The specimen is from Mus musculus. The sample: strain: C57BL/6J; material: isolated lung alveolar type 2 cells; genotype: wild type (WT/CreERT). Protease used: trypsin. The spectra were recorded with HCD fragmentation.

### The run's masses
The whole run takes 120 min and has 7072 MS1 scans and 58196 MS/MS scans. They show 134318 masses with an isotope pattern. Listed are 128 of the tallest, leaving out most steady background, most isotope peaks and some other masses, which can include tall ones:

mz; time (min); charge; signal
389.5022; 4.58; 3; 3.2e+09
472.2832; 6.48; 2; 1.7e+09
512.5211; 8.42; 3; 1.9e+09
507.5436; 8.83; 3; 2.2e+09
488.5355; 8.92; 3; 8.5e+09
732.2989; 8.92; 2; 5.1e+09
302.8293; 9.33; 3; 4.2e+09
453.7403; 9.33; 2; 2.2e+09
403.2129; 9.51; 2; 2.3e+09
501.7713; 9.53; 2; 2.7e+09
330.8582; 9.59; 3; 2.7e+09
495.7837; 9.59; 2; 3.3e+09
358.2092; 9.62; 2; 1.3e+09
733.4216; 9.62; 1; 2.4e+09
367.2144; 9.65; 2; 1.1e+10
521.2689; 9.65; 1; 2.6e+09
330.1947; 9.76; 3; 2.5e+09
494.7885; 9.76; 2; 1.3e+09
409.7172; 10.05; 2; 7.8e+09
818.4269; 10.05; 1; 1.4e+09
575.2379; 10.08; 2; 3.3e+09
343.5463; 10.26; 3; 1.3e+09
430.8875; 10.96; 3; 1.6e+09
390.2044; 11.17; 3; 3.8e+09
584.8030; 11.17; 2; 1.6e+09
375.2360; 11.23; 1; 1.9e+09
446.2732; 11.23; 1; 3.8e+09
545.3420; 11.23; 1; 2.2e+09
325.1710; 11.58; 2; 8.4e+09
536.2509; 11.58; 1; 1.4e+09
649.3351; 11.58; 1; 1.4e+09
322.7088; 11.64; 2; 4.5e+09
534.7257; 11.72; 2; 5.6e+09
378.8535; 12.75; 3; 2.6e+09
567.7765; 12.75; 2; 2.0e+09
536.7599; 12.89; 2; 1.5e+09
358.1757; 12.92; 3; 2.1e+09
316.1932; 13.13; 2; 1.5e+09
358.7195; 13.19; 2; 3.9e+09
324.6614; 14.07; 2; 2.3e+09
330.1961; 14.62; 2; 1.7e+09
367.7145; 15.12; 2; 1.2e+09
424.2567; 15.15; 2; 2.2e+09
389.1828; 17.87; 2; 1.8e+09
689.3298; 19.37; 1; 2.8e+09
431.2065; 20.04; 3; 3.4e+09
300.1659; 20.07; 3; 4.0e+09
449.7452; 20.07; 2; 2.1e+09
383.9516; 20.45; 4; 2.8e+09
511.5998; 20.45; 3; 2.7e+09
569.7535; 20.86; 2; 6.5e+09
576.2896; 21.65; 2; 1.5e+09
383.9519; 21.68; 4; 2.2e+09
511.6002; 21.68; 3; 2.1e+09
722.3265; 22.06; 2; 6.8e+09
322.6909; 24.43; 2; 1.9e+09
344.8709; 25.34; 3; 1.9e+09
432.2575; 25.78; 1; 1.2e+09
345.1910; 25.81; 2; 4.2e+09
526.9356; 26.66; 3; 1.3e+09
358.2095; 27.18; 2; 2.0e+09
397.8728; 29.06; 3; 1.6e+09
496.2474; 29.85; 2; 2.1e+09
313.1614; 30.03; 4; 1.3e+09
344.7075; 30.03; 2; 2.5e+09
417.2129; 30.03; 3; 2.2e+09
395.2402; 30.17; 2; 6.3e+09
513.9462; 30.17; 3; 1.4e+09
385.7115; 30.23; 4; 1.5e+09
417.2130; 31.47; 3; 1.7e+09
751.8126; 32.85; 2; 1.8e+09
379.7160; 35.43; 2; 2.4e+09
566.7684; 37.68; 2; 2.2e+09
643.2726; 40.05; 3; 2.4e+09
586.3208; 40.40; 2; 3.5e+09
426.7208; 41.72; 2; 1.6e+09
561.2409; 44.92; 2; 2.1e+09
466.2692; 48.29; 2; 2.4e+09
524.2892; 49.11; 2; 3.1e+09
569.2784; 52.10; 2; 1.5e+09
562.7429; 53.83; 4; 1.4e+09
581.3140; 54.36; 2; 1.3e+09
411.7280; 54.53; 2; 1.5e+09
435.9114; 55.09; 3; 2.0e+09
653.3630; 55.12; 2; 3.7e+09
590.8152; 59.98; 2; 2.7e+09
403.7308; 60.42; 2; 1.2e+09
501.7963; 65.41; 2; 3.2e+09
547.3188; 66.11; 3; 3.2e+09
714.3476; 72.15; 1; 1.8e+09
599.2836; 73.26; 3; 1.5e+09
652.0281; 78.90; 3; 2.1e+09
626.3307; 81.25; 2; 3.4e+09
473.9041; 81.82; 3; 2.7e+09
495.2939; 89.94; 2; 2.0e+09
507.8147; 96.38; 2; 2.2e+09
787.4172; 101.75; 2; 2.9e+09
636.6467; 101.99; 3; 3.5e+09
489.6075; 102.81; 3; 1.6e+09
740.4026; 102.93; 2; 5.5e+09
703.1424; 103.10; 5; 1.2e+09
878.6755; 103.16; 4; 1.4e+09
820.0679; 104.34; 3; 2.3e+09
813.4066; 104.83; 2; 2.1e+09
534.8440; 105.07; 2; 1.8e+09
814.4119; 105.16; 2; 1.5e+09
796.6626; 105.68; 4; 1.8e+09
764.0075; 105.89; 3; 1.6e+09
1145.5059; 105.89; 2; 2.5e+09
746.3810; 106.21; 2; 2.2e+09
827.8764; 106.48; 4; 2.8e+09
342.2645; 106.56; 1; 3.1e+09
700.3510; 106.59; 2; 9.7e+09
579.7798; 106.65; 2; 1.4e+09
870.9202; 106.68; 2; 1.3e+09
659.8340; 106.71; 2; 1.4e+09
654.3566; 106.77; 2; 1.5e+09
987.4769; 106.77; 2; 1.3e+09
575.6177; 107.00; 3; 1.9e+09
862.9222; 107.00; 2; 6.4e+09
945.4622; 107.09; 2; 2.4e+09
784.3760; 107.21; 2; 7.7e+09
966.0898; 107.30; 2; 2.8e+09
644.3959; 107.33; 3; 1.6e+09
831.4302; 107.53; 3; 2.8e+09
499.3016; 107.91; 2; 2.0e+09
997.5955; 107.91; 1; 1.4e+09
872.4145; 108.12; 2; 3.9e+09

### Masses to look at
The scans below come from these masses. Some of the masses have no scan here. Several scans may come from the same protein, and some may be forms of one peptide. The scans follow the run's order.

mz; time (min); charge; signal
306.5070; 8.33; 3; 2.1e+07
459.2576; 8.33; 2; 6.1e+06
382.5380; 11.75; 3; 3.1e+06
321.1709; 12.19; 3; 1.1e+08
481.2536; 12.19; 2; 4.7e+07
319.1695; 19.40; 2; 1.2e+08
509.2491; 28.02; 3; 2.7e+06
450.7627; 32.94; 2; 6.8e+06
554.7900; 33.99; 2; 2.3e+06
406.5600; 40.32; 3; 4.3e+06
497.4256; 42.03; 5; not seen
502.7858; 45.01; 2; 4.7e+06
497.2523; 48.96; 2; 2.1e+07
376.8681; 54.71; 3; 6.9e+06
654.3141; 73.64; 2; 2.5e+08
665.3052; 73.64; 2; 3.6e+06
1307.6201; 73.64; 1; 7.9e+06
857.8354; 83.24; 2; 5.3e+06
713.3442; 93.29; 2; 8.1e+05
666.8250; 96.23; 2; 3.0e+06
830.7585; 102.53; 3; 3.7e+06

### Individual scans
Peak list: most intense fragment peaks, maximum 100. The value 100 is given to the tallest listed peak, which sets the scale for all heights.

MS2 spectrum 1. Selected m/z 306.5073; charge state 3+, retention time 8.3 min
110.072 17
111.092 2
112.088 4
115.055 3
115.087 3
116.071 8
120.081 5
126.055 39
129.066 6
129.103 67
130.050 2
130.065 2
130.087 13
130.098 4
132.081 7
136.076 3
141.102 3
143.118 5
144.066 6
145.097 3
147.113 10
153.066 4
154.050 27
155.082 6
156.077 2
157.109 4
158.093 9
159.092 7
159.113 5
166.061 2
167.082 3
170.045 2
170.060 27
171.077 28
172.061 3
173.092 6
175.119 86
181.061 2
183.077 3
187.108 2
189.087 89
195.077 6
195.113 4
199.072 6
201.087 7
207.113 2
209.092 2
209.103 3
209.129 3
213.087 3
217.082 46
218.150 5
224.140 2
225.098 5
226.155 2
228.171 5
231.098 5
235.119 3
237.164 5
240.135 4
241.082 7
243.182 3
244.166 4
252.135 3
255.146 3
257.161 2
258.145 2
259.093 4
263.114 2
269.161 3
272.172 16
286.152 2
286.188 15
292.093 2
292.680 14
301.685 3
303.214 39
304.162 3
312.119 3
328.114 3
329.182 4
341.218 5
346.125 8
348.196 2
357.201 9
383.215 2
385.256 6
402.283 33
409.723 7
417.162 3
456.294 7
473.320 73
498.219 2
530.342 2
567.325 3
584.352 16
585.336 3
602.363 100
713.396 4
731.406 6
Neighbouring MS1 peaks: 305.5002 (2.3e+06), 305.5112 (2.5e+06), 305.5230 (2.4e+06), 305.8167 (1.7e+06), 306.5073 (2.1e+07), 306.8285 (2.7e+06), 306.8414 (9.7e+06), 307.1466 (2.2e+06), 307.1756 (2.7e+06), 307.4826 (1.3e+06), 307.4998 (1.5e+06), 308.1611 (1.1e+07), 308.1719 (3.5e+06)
Proposed sequence: VSEEAVKR
Certainty: 99%
Protein: Protein phosphatase 1B (Ppm1b, P36993)
Annotated peaks: 112.088 = imm(R-NH3), 157.109 = y1-H2O, 158.093 = y1-NH3, 159.113 = a2, 173.092 = int. EA-CO, 175.119 = y1, 183.077 = int. EA-H2O, 187.108 = b2, 189.087 = int. SE-CO, 199.072 = int. SE-H2O, 201.087 = int. EA, 217.082 = int. SE, 228.171 = int. VK, 231.098 = int. EE-CO, 237.164 = y4++, 241.082 = int. EE-H2O, 259.093 = int. EE, 286.188 = y2-NH3, 292.680 = y5-H2O++, 301.685 = y5++, 303.214 = y2, 328.114 = int. SEE-H2O, 346.125 = int. SEE, 357.201 = y6-H2O++, 385.256 = y3-NH3, 402.283 = y3, 409.723 = y7++, 417.162 = int. SEEA, 456.294 = y4-NH3, 473.320 = y4, 498.219 = b5-H2O, 584.352 = y5-H2O, 585.336 = y5-NH3, 602.363 = y5, 713.396 = y6-H2O, 731.406 = y6

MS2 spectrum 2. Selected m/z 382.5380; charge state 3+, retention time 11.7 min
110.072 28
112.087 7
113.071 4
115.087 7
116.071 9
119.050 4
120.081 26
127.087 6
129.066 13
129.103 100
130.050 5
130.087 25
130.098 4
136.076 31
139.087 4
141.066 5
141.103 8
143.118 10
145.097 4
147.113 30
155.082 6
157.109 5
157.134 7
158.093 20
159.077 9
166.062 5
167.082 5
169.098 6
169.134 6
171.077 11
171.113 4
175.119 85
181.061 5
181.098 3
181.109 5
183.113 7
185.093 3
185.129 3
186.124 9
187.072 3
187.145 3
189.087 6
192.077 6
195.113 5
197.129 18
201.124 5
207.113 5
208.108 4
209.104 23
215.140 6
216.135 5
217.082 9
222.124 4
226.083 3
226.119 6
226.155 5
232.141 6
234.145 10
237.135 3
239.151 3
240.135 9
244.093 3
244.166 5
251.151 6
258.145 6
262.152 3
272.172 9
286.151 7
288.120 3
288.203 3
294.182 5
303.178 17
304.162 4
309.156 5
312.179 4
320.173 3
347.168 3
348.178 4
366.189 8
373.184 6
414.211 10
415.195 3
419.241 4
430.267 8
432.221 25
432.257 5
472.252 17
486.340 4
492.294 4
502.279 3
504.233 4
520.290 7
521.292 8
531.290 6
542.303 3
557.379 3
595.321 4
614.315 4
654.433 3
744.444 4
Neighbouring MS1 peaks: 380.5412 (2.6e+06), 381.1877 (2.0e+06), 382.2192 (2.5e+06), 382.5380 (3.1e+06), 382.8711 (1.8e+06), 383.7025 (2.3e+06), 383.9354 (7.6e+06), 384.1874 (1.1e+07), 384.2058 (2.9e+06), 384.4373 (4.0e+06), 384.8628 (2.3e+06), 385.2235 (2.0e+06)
Proposed sequence: unassigned

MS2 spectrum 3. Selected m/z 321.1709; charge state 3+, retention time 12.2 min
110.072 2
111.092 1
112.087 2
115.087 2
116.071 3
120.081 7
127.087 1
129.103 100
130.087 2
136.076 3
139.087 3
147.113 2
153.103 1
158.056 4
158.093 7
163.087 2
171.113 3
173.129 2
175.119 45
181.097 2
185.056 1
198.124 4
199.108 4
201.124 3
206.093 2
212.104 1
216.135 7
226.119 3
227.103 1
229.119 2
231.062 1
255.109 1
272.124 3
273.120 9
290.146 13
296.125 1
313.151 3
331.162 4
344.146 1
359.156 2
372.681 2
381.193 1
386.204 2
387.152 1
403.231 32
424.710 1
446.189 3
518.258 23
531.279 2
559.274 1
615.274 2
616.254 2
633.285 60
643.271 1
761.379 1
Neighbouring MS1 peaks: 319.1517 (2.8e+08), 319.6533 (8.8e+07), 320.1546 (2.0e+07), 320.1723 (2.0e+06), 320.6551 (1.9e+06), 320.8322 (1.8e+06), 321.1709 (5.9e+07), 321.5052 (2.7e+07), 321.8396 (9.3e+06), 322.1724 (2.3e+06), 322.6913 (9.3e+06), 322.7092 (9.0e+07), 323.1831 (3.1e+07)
Proposed sequence: LSKDDIDR
Certainty: 99%
Protein: Heat shock-related 70 kDa protein 2 (Hspa2, P17156)
Annotated peaks: 112.087 = imm(R-NH3), 158.093 = y1-NH3, 173.129 = a2, 175.119 = y1, 198.124 = int. SK-H2O, 201.124 = b2, 216.135 = int. SK, 229.119 = int. DI, 231.062 = int. DD, 273.120 = y2-NH3, 290.146 = y2, 313.151 = int. SKD-H2O, 331.162 = int. SKD, 344.146 = int. DDI, 359.156 = int. KDD, 372.681 = y6-NH3++, 381.193 = y6++, 386.204 = y3-NH3, 403.231 = y3, 424.710 = y7++, 446.189 = int. SKDD, 518.258 = y4, 531.279 = a5, 559.274 = b5, 615.274 = y5-H2O, 616.254 = y5-NH3, 633.285 = y5, 761.379 = y6

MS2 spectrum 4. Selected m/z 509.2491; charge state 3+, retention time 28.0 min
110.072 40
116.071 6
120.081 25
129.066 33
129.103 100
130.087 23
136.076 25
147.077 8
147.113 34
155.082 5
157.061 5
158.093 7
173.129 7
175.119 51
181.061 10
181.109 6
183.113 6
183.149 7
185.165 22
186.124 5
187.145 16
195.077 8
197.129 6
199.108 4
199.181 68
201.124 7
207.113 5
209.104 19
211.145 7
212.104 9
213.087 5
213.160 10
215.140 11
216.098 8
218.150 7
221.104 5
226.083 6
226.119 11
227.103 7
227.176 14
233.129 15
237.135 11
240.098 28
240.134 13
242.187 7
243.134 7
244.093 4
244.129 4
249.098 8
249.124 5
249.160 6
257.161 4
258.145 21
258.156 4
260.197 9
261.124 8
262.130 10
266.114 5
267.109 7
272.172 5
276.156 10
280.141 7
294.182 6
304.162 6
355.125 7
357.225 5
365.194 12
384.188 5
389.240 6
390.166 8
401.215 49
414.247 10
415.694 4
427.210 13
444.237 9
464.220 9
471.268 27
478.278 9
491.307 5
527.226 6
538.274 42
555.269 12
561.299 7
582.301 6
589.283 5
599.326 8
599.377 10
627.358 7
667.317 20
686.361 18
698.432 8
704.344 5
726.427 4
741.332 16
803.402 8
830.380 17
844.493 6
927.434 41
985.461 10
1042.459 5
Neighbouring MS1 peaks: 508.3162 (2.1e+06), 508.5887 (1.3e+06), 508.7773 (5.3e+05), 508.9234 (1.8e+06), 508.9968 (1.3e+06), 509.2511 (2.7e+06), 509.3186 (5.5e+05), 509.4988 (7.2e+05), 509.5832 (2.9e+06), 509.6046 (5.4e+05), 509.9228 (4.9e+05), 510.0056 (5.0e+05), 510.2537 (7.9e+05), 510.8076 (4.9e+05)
Proposed sequence: LIEQDPYEHPER
Certainty: 99%
Protein: Tyrosine-protein phosphatase non-receptor type 23 (Ptpn23, Q6PB44)
Annotated peaks: 110.072 = imm(H), 136.076 = imm(Y), 158.093 = y1-NH3, 175.119 = y1, 199.181 = a2, 227.176 = b2, 261.124 = y4-NH3++, 304.162 = y2, 384.188 = y3-NH3, 390.166 = int. PYE, 401.215 = y3, 415.694 = y6++, 464.220 = y7++, 527.226 = int. PYEH, 538.274 = y4, 667.317 = y5, 830.380 = y6, 927.434 = y7, 1042.459 = y8

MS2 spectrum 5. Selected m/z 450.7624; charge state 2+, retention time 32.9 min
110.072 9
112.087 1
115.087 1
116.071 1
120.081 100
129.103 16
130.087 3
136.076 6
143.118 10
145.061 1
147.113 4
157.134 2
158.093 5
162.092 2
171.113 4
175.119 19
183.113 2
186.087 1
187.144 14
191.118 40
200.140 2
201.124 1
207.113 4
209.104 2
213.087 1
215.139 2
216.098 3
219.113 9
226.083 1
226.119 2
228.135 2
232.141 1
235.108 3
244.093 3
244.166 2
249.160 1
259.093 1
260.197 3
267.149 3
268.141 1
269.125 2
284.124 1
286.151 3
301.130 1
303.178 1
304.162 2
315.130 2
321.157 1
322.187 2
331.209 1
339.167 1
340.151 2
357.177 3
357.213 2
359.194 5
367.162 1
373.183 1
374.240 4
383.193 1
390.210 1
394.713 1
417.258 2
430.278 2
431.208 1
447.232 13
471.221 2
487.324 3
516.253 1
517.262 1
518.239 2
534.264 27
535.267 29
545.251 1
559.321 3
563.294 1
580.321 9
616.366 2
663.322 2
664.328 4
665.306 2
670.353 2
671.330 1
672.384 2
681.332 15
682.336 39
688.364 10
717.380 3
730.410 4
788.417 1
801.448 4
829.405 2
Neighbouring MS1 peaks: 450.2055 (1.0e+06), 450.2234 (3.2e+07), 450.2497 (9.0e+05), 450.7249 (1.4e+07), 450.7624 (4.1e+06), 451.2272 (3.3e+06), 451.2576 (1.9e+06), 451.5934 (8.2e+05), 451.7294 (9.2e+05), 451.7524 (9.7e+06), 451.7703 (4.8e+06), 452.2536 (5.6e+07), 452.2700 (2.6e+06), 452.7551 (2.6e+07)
Proposed sequence: VANELNIK
Certainty: 90%
Protein: Solute carrier family 66 member 2 (Slc66a2, Q80XM9)
Annotated peaks: 129.103 = y1-H2O, 130.087 = y1-NH3, 143.118 = a2, 147.113 = y1, 171.113 = b2, 244.166 = y4++, 260.197 = y2, 357.213 = y3-NH3, 374.240 = y3, 487.324 = y4, 616.366 = y5, 730.410 = y6, 801.448 = y7
Apparently also in the isolation window: AFFSGSQR, 2+, precursor 450.22. Ions: 175.119 = y1, 219.113 = b2, 303.178 = y2, 390.210 = y3, 447.232 = y4, 534.264 = y5, 681.332 = y6

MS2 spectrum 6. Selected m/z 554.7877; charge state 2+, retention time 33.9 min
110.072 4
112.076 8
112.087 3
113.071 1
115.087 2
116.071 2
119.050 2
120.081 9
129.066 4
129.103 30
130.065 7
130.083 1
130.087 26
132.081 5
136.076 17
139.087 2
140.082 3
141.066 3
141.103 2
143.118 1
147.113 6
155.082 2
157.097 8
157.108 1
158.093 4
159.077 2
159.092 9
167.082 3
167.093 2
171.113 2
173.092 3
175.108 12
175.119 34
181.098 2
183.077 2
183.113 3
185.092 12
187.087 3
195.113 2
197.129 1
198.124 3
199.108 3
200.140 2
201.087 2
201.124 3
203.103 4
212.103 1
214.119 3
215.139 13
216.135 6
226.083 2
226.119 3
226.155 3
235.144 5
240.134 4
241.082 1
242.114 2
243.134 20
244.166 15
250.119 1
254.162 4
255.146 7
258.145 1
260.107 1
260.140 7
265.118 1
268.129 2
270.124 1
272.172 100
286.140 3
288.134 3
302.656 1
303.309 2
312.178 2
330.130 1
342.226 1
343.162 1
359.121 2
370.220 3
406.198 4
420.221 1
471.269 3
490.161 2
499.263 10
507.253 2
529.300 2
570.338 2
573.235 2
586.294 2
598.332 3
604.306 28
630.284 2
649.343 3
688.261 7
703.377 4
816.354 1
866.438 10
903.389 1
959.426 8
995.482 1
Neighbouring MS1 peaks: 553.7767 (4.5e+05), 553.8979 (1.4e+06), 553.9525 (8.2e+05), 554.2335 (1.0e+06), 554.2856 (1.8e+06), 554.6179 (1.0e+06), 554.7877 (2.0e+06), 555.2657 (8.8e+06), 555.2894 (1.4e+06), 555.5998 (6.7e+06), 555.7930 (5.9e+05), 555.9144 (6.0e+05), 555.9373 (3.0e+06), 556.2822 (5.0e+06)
Proposed sequence: LEYVPSSASR
Certainty: 99%
Protein: Protein FAM83H (Fam83h, Q148V8)
Annotated peaks: 112.087 = imm(R-NH3), 136.076 = imm(Y), 157.108 = y1-H2O, 158.093 = y1-NH3, 175.119 = y1, 215.139 = a2, 243.134 = b2, 302.656 = y6++, 343.162 = int. PSSA, 406.198 = b3, 420.221 = y4, 507.253 = y5, 586.294 = y6-H2O, 604.306 = y6, 703.377 = y7, 866.438 = y8, 995.482 = y9

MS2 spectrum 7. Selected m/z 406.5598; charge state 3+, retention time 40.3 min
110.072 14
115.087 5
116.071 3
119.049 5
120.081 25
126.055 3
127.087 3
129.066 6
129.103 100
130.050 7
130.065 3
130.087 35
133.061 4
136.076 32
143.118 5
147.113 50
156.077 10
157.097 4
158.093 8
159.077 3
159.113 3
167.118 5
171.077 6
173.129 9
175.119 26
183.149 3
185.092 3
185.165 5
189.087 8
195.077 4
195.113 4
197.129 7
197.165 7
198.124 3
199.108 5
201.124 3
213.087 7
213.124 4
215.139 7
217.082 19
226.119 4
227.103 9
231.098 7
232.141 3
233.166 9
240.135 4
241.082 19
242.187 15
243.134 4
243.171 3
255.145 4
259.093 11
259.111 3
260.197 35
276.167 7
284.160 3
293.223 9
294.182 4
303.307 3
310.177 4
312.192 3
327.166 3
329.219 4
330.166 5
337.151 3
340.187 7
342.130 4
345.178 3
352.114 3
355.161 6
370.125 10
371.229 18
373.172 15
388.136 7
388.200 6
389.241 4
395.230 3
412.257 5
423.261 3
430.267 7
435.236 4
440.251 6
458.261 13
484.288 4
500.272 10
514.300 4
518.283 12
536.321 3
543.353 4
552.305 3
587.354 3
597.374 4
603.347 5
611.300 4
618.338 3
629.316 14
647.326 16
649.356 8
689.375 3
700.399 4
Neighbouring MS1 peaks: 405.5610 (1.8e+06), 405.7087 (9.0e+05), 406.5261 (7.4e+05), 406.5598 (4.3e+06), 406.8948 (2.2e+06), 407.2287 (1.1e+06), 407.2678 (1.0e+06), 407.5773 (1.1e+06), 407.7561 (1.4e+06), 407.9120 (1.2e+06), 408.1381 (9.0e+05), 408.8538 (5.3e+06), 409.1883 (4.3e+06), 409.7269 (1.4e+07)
Proposed sequence: LKSEIEEELK
Certainty: 99%
Protein: Bcl-2-like protein 13 (Bcl2l13, P59017)
Annotated peaks: 129.103 = y1-H2O, 130.087 = y1-NH3, 147.113 = y1, 242.187 = b2, 243.171 = y2-NH3, 260.197 = y2, 312.192 = b3-NH3, 327.166 = int. KSE-H2O, 329.219 = b3, 330.166 = int. SEI, 345.178 = int. KSE, 370.125 = int. EEE-H2O, 371.229 = y3-H2O, 388.136 = int. EEE, 389.241 = y3, 430.267 = a4, 440.251 = b4-H2O, 458.261 = b4, 500.272 = y4-H2O, 518.283 = y4, 629.316 = y5-H2O, 647.326 = y5

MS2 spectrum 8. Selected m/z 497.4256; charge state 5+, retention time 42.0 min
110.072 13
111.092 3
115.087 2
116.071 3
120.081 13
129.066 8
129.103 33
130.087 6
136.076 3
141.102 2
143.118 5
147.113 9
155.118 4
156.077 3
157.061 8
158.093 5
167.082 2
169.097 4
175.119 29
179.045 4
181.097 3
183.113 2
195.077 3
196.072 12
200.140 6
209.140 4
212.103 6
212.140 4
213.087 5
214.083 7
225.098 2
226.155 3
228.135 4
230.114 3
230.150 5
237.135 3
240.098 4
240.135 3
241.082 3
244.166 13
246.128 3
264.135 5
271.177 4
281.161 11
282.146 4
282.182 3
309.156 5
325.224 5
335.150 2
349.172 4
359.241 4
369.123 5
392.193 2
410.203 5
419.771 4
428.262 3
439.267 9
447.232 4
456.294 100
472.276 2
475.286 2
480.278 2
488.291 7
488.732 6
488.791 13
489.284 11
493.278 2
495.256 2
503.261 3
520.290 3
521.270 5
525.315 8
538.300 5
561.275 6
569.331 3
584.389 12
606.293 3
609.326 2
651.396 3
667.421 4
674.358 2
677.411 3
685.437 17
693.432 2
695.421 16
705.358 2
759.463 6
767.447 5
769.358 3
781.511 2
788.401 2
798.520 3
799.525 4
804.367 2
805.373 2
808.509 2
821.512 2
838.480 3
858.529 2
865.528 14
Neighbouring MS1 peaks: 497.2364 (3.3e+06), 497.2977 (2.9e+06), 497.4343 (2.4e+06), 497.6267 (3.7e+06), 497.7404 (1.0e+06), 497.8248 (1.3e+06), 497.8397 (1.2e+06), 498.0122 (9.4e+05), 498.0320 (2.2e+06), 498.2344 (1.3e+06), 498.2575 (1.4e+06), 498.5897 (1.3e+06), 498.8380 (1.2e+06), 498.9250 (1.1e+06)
Proposed sequence: no confident match
Some peaks fit a peptide that may have been co-isolated: KSDFQVNLNNASR, 3+, precursor 498.26. Ions: 175.119 = y1, 447.232 = y4, 561.275 = y5, 606.293 = b5, 674.358 = y6, 705.358 = b6, 788.401 = y7

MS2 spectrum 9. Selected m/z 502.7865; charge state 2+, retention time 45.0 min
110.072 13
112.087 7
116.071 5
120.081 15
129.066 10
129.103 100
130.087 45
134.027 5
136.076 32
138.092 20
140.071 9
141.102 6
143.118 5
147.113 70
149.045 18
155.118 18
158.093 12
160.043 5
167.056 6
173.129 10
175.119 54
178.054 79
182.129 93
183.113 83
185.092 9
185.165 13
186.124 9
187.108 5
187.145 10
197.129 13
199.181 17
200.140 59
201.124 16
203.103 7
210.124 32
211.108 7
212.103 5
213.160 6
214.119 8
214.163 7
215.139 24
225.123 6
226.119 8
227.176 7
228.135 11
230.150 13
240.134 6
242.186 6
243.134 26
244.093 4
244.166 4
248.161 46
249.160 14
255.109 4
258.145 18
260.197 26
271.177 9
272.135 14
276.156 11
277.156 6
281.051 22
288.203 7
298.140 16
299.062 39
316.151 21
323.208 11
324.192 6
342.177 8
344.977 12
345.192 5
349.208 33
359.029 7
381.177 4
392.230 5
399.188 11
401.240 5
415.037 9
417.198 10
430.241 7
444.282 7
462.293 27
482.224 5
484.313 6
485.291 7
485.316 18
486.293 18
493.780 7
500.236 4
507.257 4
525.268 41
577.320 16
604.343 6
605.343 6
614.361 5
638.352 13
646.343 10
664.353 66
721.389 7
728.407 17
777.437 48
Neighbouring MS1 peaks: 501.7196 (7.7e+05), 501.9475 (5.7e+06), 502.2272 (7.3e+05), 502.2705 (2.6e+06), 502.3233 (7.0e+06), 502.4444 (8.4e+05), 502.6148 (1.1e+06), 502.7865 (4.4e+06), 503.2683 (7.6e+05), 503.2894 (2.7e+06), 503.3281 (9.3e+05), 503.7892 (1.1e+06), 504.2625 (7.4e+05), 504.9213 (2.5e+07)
Proposed sequence: QVLSDLTTK
Certainty: 99%
Protein: Ufm1-specific protease 2 (Ufsp2, Q99K23)
Annotated peaks: 129.103 = y1-H2O, 130.087 = y1-NH3, 147.113 = y1, 200.140 = a2, 210.124 = b2-H2O, 211.108 = b2-NH3, 228.135 = b2, 230.150 = y2-H2O, 248.161 = y2, 298.140 = int. LSD-H2O, 316.151 = int. LSD, 323.208 = b3-H2O, 324.192 = b3-NH3, 349.208 = y3, 417.198 = int. SDLT, 430.241 = y8-NH3++, 444.282 = y4-H2O, 462.293 = y4, 493.780 = precursor-H2O++, 525.268 = b5-H2O, 577.320 = y5, 638.352 = b6-H2O, 646.343 = y6-H2O, 664.353 = y6, 777.437 = y7

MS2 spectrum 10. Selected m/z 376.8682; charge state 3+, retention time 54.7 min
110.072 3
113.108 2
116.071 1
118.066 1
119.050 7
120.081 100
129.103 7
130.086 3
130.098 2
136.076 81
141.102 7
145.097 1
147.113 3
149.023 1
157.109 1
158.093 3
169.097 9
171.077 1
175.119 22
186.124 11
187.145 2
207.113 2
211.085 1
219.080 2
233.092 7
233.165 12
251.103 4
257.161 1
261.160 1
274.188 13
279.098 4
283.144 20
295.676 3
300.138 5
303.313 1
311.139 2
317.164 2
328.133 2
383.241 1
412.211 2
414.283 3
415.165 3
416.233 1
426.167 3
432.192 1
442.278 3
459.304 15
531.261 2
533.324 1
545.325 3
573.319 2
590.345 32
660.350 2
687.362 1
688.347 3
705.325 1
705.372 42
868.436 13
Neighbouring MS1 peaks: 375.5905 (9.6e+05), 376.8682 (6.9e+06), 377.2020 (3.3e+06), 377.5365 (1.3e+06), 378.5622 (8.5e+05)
Proposed sequence: IFYDMK[+57.0215]VR
Certainty: 75%
Protein: Destrin (Dstn, Q9R0P5), if the peptide is right
Annotated peaks: 120.081 = imm(F), 136.076 = imm(Y), 157.109 = y1-H2O, 158.093 = y1-NH3, 175.119 = y1, 233.165 = a2, 251.103 = int. YD-CO, 257.161 = y2-NH3, 261.160 = b2, 274.188 = y2, 279.098 = int. YD, 283.144 = int. FY-CO, 295.676 = y4++, 311.139 = int. FY, 317.164 = int. MK[+57.0215], 416.233 = int. MK[+57.0215]V, 426.167 = int. FYD, 432.192 = int. DMK[+57.0215], 442.278 = y3-NH3, 459.304 = y3, 531.261 = int. DMK[+57.0215]V, 573.319 = y4-NH3, 590.345 = y4, 687.362 = y5-H2O, 688.347 = y5-NH3, 705.372 = y5, 868.436 = y6

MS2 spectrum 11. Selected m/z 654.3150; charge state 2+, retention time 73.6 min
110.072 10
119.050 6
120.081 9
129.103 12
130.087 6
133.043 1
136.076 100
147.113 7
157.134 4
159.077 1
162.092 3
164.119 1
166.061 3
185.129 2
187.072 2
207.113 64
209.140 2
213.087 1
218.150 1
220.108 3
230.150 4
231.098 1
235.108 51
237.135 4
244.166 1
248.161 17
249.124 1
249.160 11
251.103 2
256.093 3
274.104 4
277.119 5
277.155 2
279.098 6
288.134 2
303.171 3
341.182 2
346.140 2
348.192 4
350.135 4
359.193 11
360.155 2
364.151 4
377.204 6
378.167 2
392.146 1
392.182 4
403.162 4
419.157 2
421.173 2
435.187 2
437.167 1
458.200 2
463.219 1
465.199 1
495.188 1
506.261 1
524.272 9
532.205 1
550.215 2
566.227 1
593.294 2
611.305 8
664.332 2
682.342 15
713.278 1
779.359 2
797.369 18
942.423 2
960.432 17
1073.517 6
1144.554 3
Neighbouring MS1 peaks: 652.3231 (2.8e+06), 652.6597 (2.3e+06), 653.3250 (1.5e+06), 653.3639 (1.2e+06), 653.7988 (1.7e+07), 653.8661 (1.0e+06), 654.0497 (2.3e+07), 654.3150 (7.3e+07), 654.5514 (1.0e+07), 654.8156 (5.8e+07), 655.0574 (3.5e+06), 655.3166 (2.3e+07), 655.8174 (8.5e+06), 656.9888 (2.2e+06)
Proposed sequence: YALYDASFETK
Certainty: 99%
Protein: Destrin (Dstn, Q9R0P5)
Annotated peaks: 120.081 = imm(F), 129.103 = y1-H2O, 130.087 = y1-NH3, 136.076 = imm(Y), 147.113 = y1, 157.134 = int. AL-CO, 159.077 = int. AS, 185.129 = int. AL, 187.072 = int. DA, 207.113 = a2, 213.087 = int. ET-H2O, 230.150 = y2-H2O, 231.098 = int. ET, 235.108 = b2, 248.161 = y2, 249.124 = int. FE-CO, 249.160 = int. LY-CO, 251.103 = int. YD-CO, 256.093 = int. DAS-H2O, 274.104 = int. DAS, 277.119 = int. FE, 277.155 = int. LY, 279.098 = int. YD, 346.140 = int. SFE-H2O, 348.192 = b3, 350.135 = int. YDA, 359.193 = y3-H2O, 360.155 = int. FET-H2O, 364.151 = int. SFE, 377.204 = y3, 378.167 = int. FET, 392.182 = int. LYD, 421.173 = int. DASF, 435.187 = int. ASFE, 437.167 = int. YDAS, 463.219 = int. ALYD, 465.199 = int. SFET, 506.261 = y4-H2O, 524.272 = y4, 593.294 = y5-H2O, 611.305 = y5, 664.332 = y6-H2O, 682.342 = y6, 779.359 = y7-H2O, 797.369 = y7, 942.423 = y8-H2O, 960.432 = y8, 1073.517 = y9, 1144.554 = y10

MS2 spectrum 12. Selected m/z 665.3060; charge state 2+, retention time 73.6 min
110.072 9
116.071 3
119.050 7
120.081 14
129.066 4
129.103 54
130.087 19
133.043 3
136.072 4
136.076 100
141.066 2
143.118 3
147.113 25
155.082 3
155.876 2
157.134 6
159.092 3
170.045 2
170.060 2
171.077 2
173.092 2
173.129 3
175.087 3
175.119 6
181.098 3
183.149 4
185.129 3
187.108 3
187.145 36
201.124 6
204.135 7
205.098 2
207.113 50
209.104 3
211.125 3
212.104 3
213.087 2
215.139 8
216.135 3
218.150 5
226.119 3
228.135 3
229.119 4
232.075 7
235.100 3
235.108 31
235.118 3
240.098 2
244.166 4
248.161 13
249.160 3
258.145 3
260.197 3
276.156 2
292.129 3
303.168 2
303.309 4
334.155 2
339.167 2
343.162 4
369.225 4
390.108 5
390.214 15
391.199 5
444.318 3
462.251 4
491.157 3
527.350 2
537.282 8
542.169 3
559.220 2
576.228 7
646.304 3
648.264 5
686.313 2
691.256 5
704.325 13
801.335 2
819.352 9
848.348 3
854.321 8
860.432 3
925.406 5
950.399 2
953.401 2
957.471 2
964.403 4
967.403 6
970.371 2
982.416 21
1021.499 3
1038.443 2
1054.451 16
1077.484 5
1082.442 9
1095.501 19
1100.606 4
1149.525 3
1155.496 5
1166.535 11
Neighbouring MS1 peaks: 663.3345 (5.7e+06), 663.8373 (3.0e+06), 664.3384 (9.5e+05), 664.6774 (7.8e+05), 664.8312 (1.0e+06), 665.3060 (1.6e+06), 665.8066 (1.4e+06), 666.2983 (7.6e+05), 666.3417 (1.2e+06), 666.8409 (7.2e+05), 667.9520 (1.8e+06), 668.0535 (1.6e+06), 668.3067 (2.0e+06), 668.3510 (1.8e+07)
Against scan 11, the neutral mass is about 21.98 Da heavier. The peaks in common include that scan's b2, y1 and y2. Moved by the same mass: scan 11's y7 to 819.352, y8 to 982.416, y9 to 1095.501, y10 to 1166.535.
Proposed sequence: YALYDASFETK + a sodium ion in place of a proton (+21.982 Da) (site open)
Certainty: 90%
Protein: Destrin (Dstn, Q9R0P5)
Annotated peaks: 120.081 = imm(F), 129.103 = y1-H2O, 130.087 = y1-NH3, 136.076 = imm(Y), 147.113 = y1, 157.134 = int. AL-CO, 185.129 = int. AL, 207.113 = a2, 235.108 = b2, 248.161 = y2, 648.264 = b5, 801.335 = y7-H2O, 819.352 = y7, 925.406 = a8, 953.401 = b8, 964.403 = y8-H2O, 982.416 = y8, 1054.451 = a9, 1077.484 = y9-H2O, 1082.442 = b9, 1095.501 = y9, 1166.535 = y10

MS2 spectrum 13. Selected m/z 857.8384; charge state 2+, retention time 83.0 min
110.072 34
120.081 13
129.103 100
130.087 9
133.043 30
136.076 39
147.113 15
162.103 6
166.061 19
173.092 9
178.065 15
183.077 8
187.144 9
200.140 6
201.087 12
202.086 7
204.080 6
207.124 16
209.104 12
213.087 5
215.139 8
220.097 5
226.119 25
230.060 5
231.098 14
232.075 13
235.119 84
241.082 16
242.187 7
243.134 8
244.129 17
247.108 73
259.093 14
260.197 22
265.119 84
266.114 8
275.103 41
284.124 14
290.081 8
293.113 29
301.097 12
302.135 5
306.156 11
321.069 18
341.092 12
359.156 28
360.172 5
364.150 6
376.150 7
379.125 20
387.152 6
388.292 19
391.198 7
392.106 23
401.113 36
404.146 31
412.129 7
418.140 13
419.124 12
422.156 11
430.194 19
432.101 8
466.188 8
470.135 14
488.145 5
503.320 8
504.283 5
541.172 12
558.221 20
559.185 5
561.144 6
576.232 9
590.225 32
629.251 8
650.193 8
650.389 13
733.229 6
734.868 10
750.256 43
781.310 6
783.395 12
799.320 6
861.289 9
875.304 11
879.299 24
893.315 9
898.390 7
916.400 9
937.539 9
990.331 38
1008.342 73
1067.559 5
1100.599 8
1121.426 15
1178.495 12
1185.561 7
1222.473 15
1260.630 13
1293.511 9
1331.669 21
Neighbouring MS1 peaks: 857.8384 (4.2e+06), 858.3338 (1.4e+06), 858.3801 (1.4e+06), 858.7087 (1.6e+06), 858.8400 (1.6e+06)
Proposed sequence: no peptide assigned

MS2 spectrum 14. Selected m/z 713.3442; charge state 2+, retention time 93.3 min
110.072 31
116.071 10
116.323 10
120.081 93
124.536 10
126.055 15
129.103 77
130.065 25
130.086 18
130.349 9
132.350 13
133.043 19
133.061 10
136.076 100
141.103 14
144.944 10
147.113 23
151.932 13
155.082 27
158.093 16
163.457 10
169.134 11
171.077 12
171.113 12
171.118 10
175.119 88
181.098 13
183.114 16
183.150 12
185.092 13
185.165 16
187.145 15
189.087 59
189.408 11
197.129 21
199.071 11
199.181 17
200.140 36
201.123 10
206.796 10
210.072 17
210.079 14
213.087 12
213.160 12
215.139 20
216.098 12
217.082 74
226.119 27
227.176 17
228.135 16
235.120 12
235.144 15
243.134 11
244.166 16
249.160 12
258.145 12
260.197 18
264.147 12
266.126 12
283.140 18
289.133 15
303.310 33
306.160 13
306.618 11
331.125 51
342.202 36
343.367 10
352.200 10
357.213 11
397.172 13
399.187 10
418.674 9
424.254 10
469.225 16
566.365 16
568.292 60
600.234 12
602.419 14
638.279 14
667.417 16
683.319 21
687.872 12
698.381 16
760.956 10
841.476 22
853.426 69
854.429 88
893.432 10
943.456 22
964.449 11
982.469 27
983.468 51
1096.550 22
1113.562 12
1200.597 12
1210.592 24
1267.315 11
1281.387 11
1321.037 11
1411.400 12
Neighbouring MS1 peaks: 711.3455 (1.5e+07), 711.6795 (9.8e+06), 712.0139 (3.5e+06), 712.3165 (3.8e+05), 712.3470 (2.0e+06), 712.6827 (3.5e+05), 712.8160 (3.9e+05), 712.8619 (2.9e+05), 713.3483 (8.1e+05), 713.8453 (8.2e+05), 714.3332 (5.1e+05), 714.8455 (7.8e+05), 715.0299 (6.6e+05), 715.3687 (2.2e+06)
Proposed sequence: SENLEGLDVYMR
Certainty: 90%
Protein: Protein SAAL1 (Saal1, Q9D2C2)
Annotated peaks: 136.076 = imm(Y), 158.093 = y1-NH3, 175.119 = y1, 189.087 = a2, 199.071 = b2-H2O, 217.082 = b2, 289.133 = y2-NH3, 306.160 = y2, 331.125 = b3, 469.225 = y3, 568.292 = y4, 683.319 = y5, 853.426 = y7, 964.449 = y8-H2O, 982.469 = y8

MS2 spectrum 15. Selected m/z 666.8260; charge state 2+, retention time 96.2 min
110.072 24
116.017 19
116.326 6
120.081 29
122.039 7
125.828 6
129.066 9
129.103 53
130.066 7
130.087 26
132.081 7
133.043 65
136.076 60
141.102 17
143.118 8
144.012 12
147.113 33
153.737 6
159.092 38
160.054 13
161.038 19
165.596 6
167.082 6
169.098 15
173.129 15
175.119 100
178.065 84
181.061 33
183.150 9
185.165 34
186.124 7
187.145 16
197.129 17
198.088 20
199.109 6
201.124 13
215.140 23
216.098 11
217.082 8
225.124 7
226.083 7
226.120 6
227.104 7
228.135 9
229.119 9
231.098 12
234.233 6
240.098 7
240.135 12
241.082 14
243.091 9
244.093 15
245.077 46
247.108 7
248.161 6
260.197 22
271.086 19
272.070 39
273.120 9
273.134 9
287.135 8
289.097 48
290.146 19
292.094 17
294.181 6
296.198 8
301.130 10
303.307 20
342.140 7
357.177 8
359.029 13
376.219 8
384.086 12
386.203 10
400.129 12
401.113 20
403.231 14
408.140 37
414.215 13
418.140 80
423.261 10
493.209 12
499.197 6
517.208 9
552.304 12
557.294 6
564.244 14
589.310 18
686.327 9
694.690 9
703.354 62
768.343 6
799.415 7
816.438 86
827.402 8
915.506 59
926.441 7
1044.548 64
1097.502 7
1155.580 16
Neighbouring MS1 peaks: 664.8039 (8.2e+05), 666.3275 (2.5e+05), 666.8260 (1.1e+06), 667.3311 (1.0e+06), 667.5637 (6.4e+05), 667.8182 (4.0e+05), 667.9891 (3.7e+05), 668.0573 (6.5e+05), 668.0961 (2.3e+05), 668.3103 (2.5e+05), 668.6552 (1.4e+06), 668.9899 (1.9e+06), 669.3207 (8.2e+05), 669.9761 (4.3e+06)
Proposed sequence: C[+57.0215]QEVINWLDR
Certainty: 99%
Protein: Heat shock-related 70 kDa protein 2 (Hspa2, P17156)
Annotated peaks: 133.043 = a1, 159.092 = imm(W), 175.119 = y1, 201.124 = int. EV-CO, 228.135 = int. IN, 229.119 = int. EV, 271.086 = b2-H2O, 272.070 = b2-NH3, 273.120 = y2-NH3, 273.134 = int. NW-CO, 289.097 = b2, 290.146 = y2, 301.130 = int. NW, 357.177 = int. QEV, 386.203 = y3-NH3, 400.129 = b3-H2O, 401.113 = b3-NH3, 403.231 = y3, 414.215 = int. INW, 418.140 = b3, 499.197 = b4-H2O, 517.208 = b4, 589.310 = y4, 686.327 = y5-NH3, 703.354 = y5, 799.415 = y6-NH3, 816.438 = y6, 915.506 = y7, 1044.548 = y8, 1155.580 = y9-NH3

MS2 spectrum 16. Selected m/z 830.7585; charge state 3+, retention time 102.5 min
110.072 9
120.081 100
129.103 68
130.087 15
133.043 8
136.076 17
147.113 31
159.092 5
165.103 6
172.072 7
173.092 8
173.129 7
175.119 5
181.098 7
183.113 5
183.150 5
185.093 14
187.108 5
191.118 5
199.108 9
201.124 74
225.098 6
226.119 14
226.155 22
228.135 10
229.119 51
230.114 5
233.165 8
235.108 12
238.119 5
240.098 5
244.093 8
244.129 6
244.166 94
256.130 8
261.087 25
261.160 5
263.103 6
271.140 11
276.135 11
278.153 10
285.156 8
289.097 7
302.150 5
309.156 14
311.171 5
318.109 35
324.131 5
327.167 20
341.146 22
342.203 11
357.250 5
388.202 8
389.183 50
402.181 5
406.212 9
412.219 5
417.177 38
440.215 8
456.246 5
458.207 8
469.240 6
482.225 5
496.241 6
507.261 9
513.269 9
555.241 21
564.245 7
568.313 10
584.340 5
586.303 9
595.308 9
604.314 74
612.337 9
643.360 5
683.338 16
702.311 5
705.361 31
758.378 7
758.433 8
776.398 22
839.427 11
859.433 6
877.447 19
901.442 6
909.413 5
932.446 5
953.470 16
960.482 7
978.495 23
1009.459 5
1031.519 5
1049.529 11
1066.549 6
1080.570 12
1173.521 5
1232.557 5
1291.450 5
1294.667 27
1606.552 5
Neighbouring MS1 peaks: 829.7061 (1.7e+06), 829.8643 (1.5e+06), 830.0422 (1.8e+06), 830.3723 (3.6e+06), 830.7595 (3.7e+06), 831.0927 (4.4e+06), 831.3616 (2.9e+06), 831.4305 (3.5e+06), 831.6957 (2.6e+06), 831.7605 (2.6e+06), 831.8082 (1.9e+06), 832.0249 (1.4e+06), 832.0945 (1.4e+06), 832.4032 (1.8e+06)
Proposed sequence: DLLNGVKPQDVDFATTATPTQMK
Certainty: 99%
Protein: CCA tRNA nucleotidyltransferase 1, mitochondrial (Trnt1, Q8K1J6)
Annotated peaks: 120.081 = imm(F), 129.103 = y1-H2O, 130.087 = y1-NH3, 147.113 = y1, 172.072 = int. NG, 173.092 = int. AT, 181.098 = int. TP-H2O, 199.108 = int. TP, 201.124 = a2, 226.119 = int. PQ, 226.155 = int. KP, 228.135 = int. LN, 229.119 = b2, 230.114 = int. TQ, 235.108 = int. DF-CO, 244.093 = int. QD, 263.103 = int. DF, 271.140 = int. NGV, 278.153 = y2, 285.156 = int. LNG, 309.156 = int. PTQ-H2O, 327.167 = int. PTQ, 341.146 = int. PQD, 342.203 = b3, 388.202 = y3-H2O, 389.183 = y3-NH3, 406.212 = y3, 440.215 = int. PQDV, 456.246 = b4, 458.207 = int. PTQM, 469.240 = int. KPQD, 496.241 = b5-NH3, 507.261 = y4, 513.269 = b5, 555.241 = int. PQDVD, 584.340 = a6, 586.303 = y5-H2O, 595.308 = b6-NH3, 604.314 = y5, 612.337 = b6, 702.311 = int. PQDVDF, 705.361 = y6, 776.398 = y7, 859.433 = y8-H2O, 877.447 = y8, 960.482 = y9-H2O, 978.495 = y9, 1031.519 = y10-H2O, 1049.529 = y10, 1080.570 = b10, 1294.667 = b12

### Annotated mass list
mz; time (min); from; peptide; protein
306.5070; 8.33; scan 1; VSEEAVKR; Ppm1b
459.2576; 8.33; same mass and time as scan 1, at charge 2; VSEEAVKR; Ppm1b
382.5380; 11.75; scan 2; unassigned; -
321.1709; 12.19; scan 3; LSKDDIDR; Hspa2
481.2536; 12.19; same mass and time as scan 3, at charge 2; LSKDDIDR; Hspa2
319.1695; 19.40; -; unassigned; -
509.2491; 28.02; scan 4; LIEQDPYEHPER; Ptpn23
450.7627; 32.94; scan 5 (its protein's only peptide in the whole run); VANELNIK; Slc66a2 (rests on one peptide)
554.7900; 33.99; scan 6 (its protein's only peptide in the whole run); LEYVPSSASR; Fam83h (rests on one peptide)
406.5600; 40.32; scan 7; LKSEIEEELK; Bcl2l13
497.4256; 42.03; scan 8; unassigned; -
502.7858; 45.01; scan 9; QVLSDLTTK; Ufsp2
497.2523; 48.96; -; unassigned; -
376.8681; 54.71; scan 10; IFYDMK[+57.0215]VR (uncertain); Dstn, if the peptide is right
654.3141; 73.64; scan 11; YALYDASFETK; Dstn
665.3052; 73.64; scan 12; YALYDASFETK with a sodium ion in place of a proton (+21.982 Da) (unlocalised); Dstn
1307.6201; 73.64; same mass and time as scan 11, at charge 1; YALYDASFETK; Dstn
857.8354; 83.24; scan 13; unassigned; -
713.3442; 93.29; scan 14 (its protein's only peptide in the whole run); SENLEGLDVYMR; Saal1 (rests on one peptide)
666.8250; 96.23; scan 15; C[+57.0215]QEVINWLDR; Hspa2
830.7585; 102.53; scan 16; DLLNGVKPQDVDFATTATPTQMK; Trnt1

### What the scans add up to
- Scans 3 and 15: 2 peptides of Heat shock-related 70 kDa protein 2 (Hspa2, P17156). These scans cover residues 513-520 and 577-586 of its 633 residues.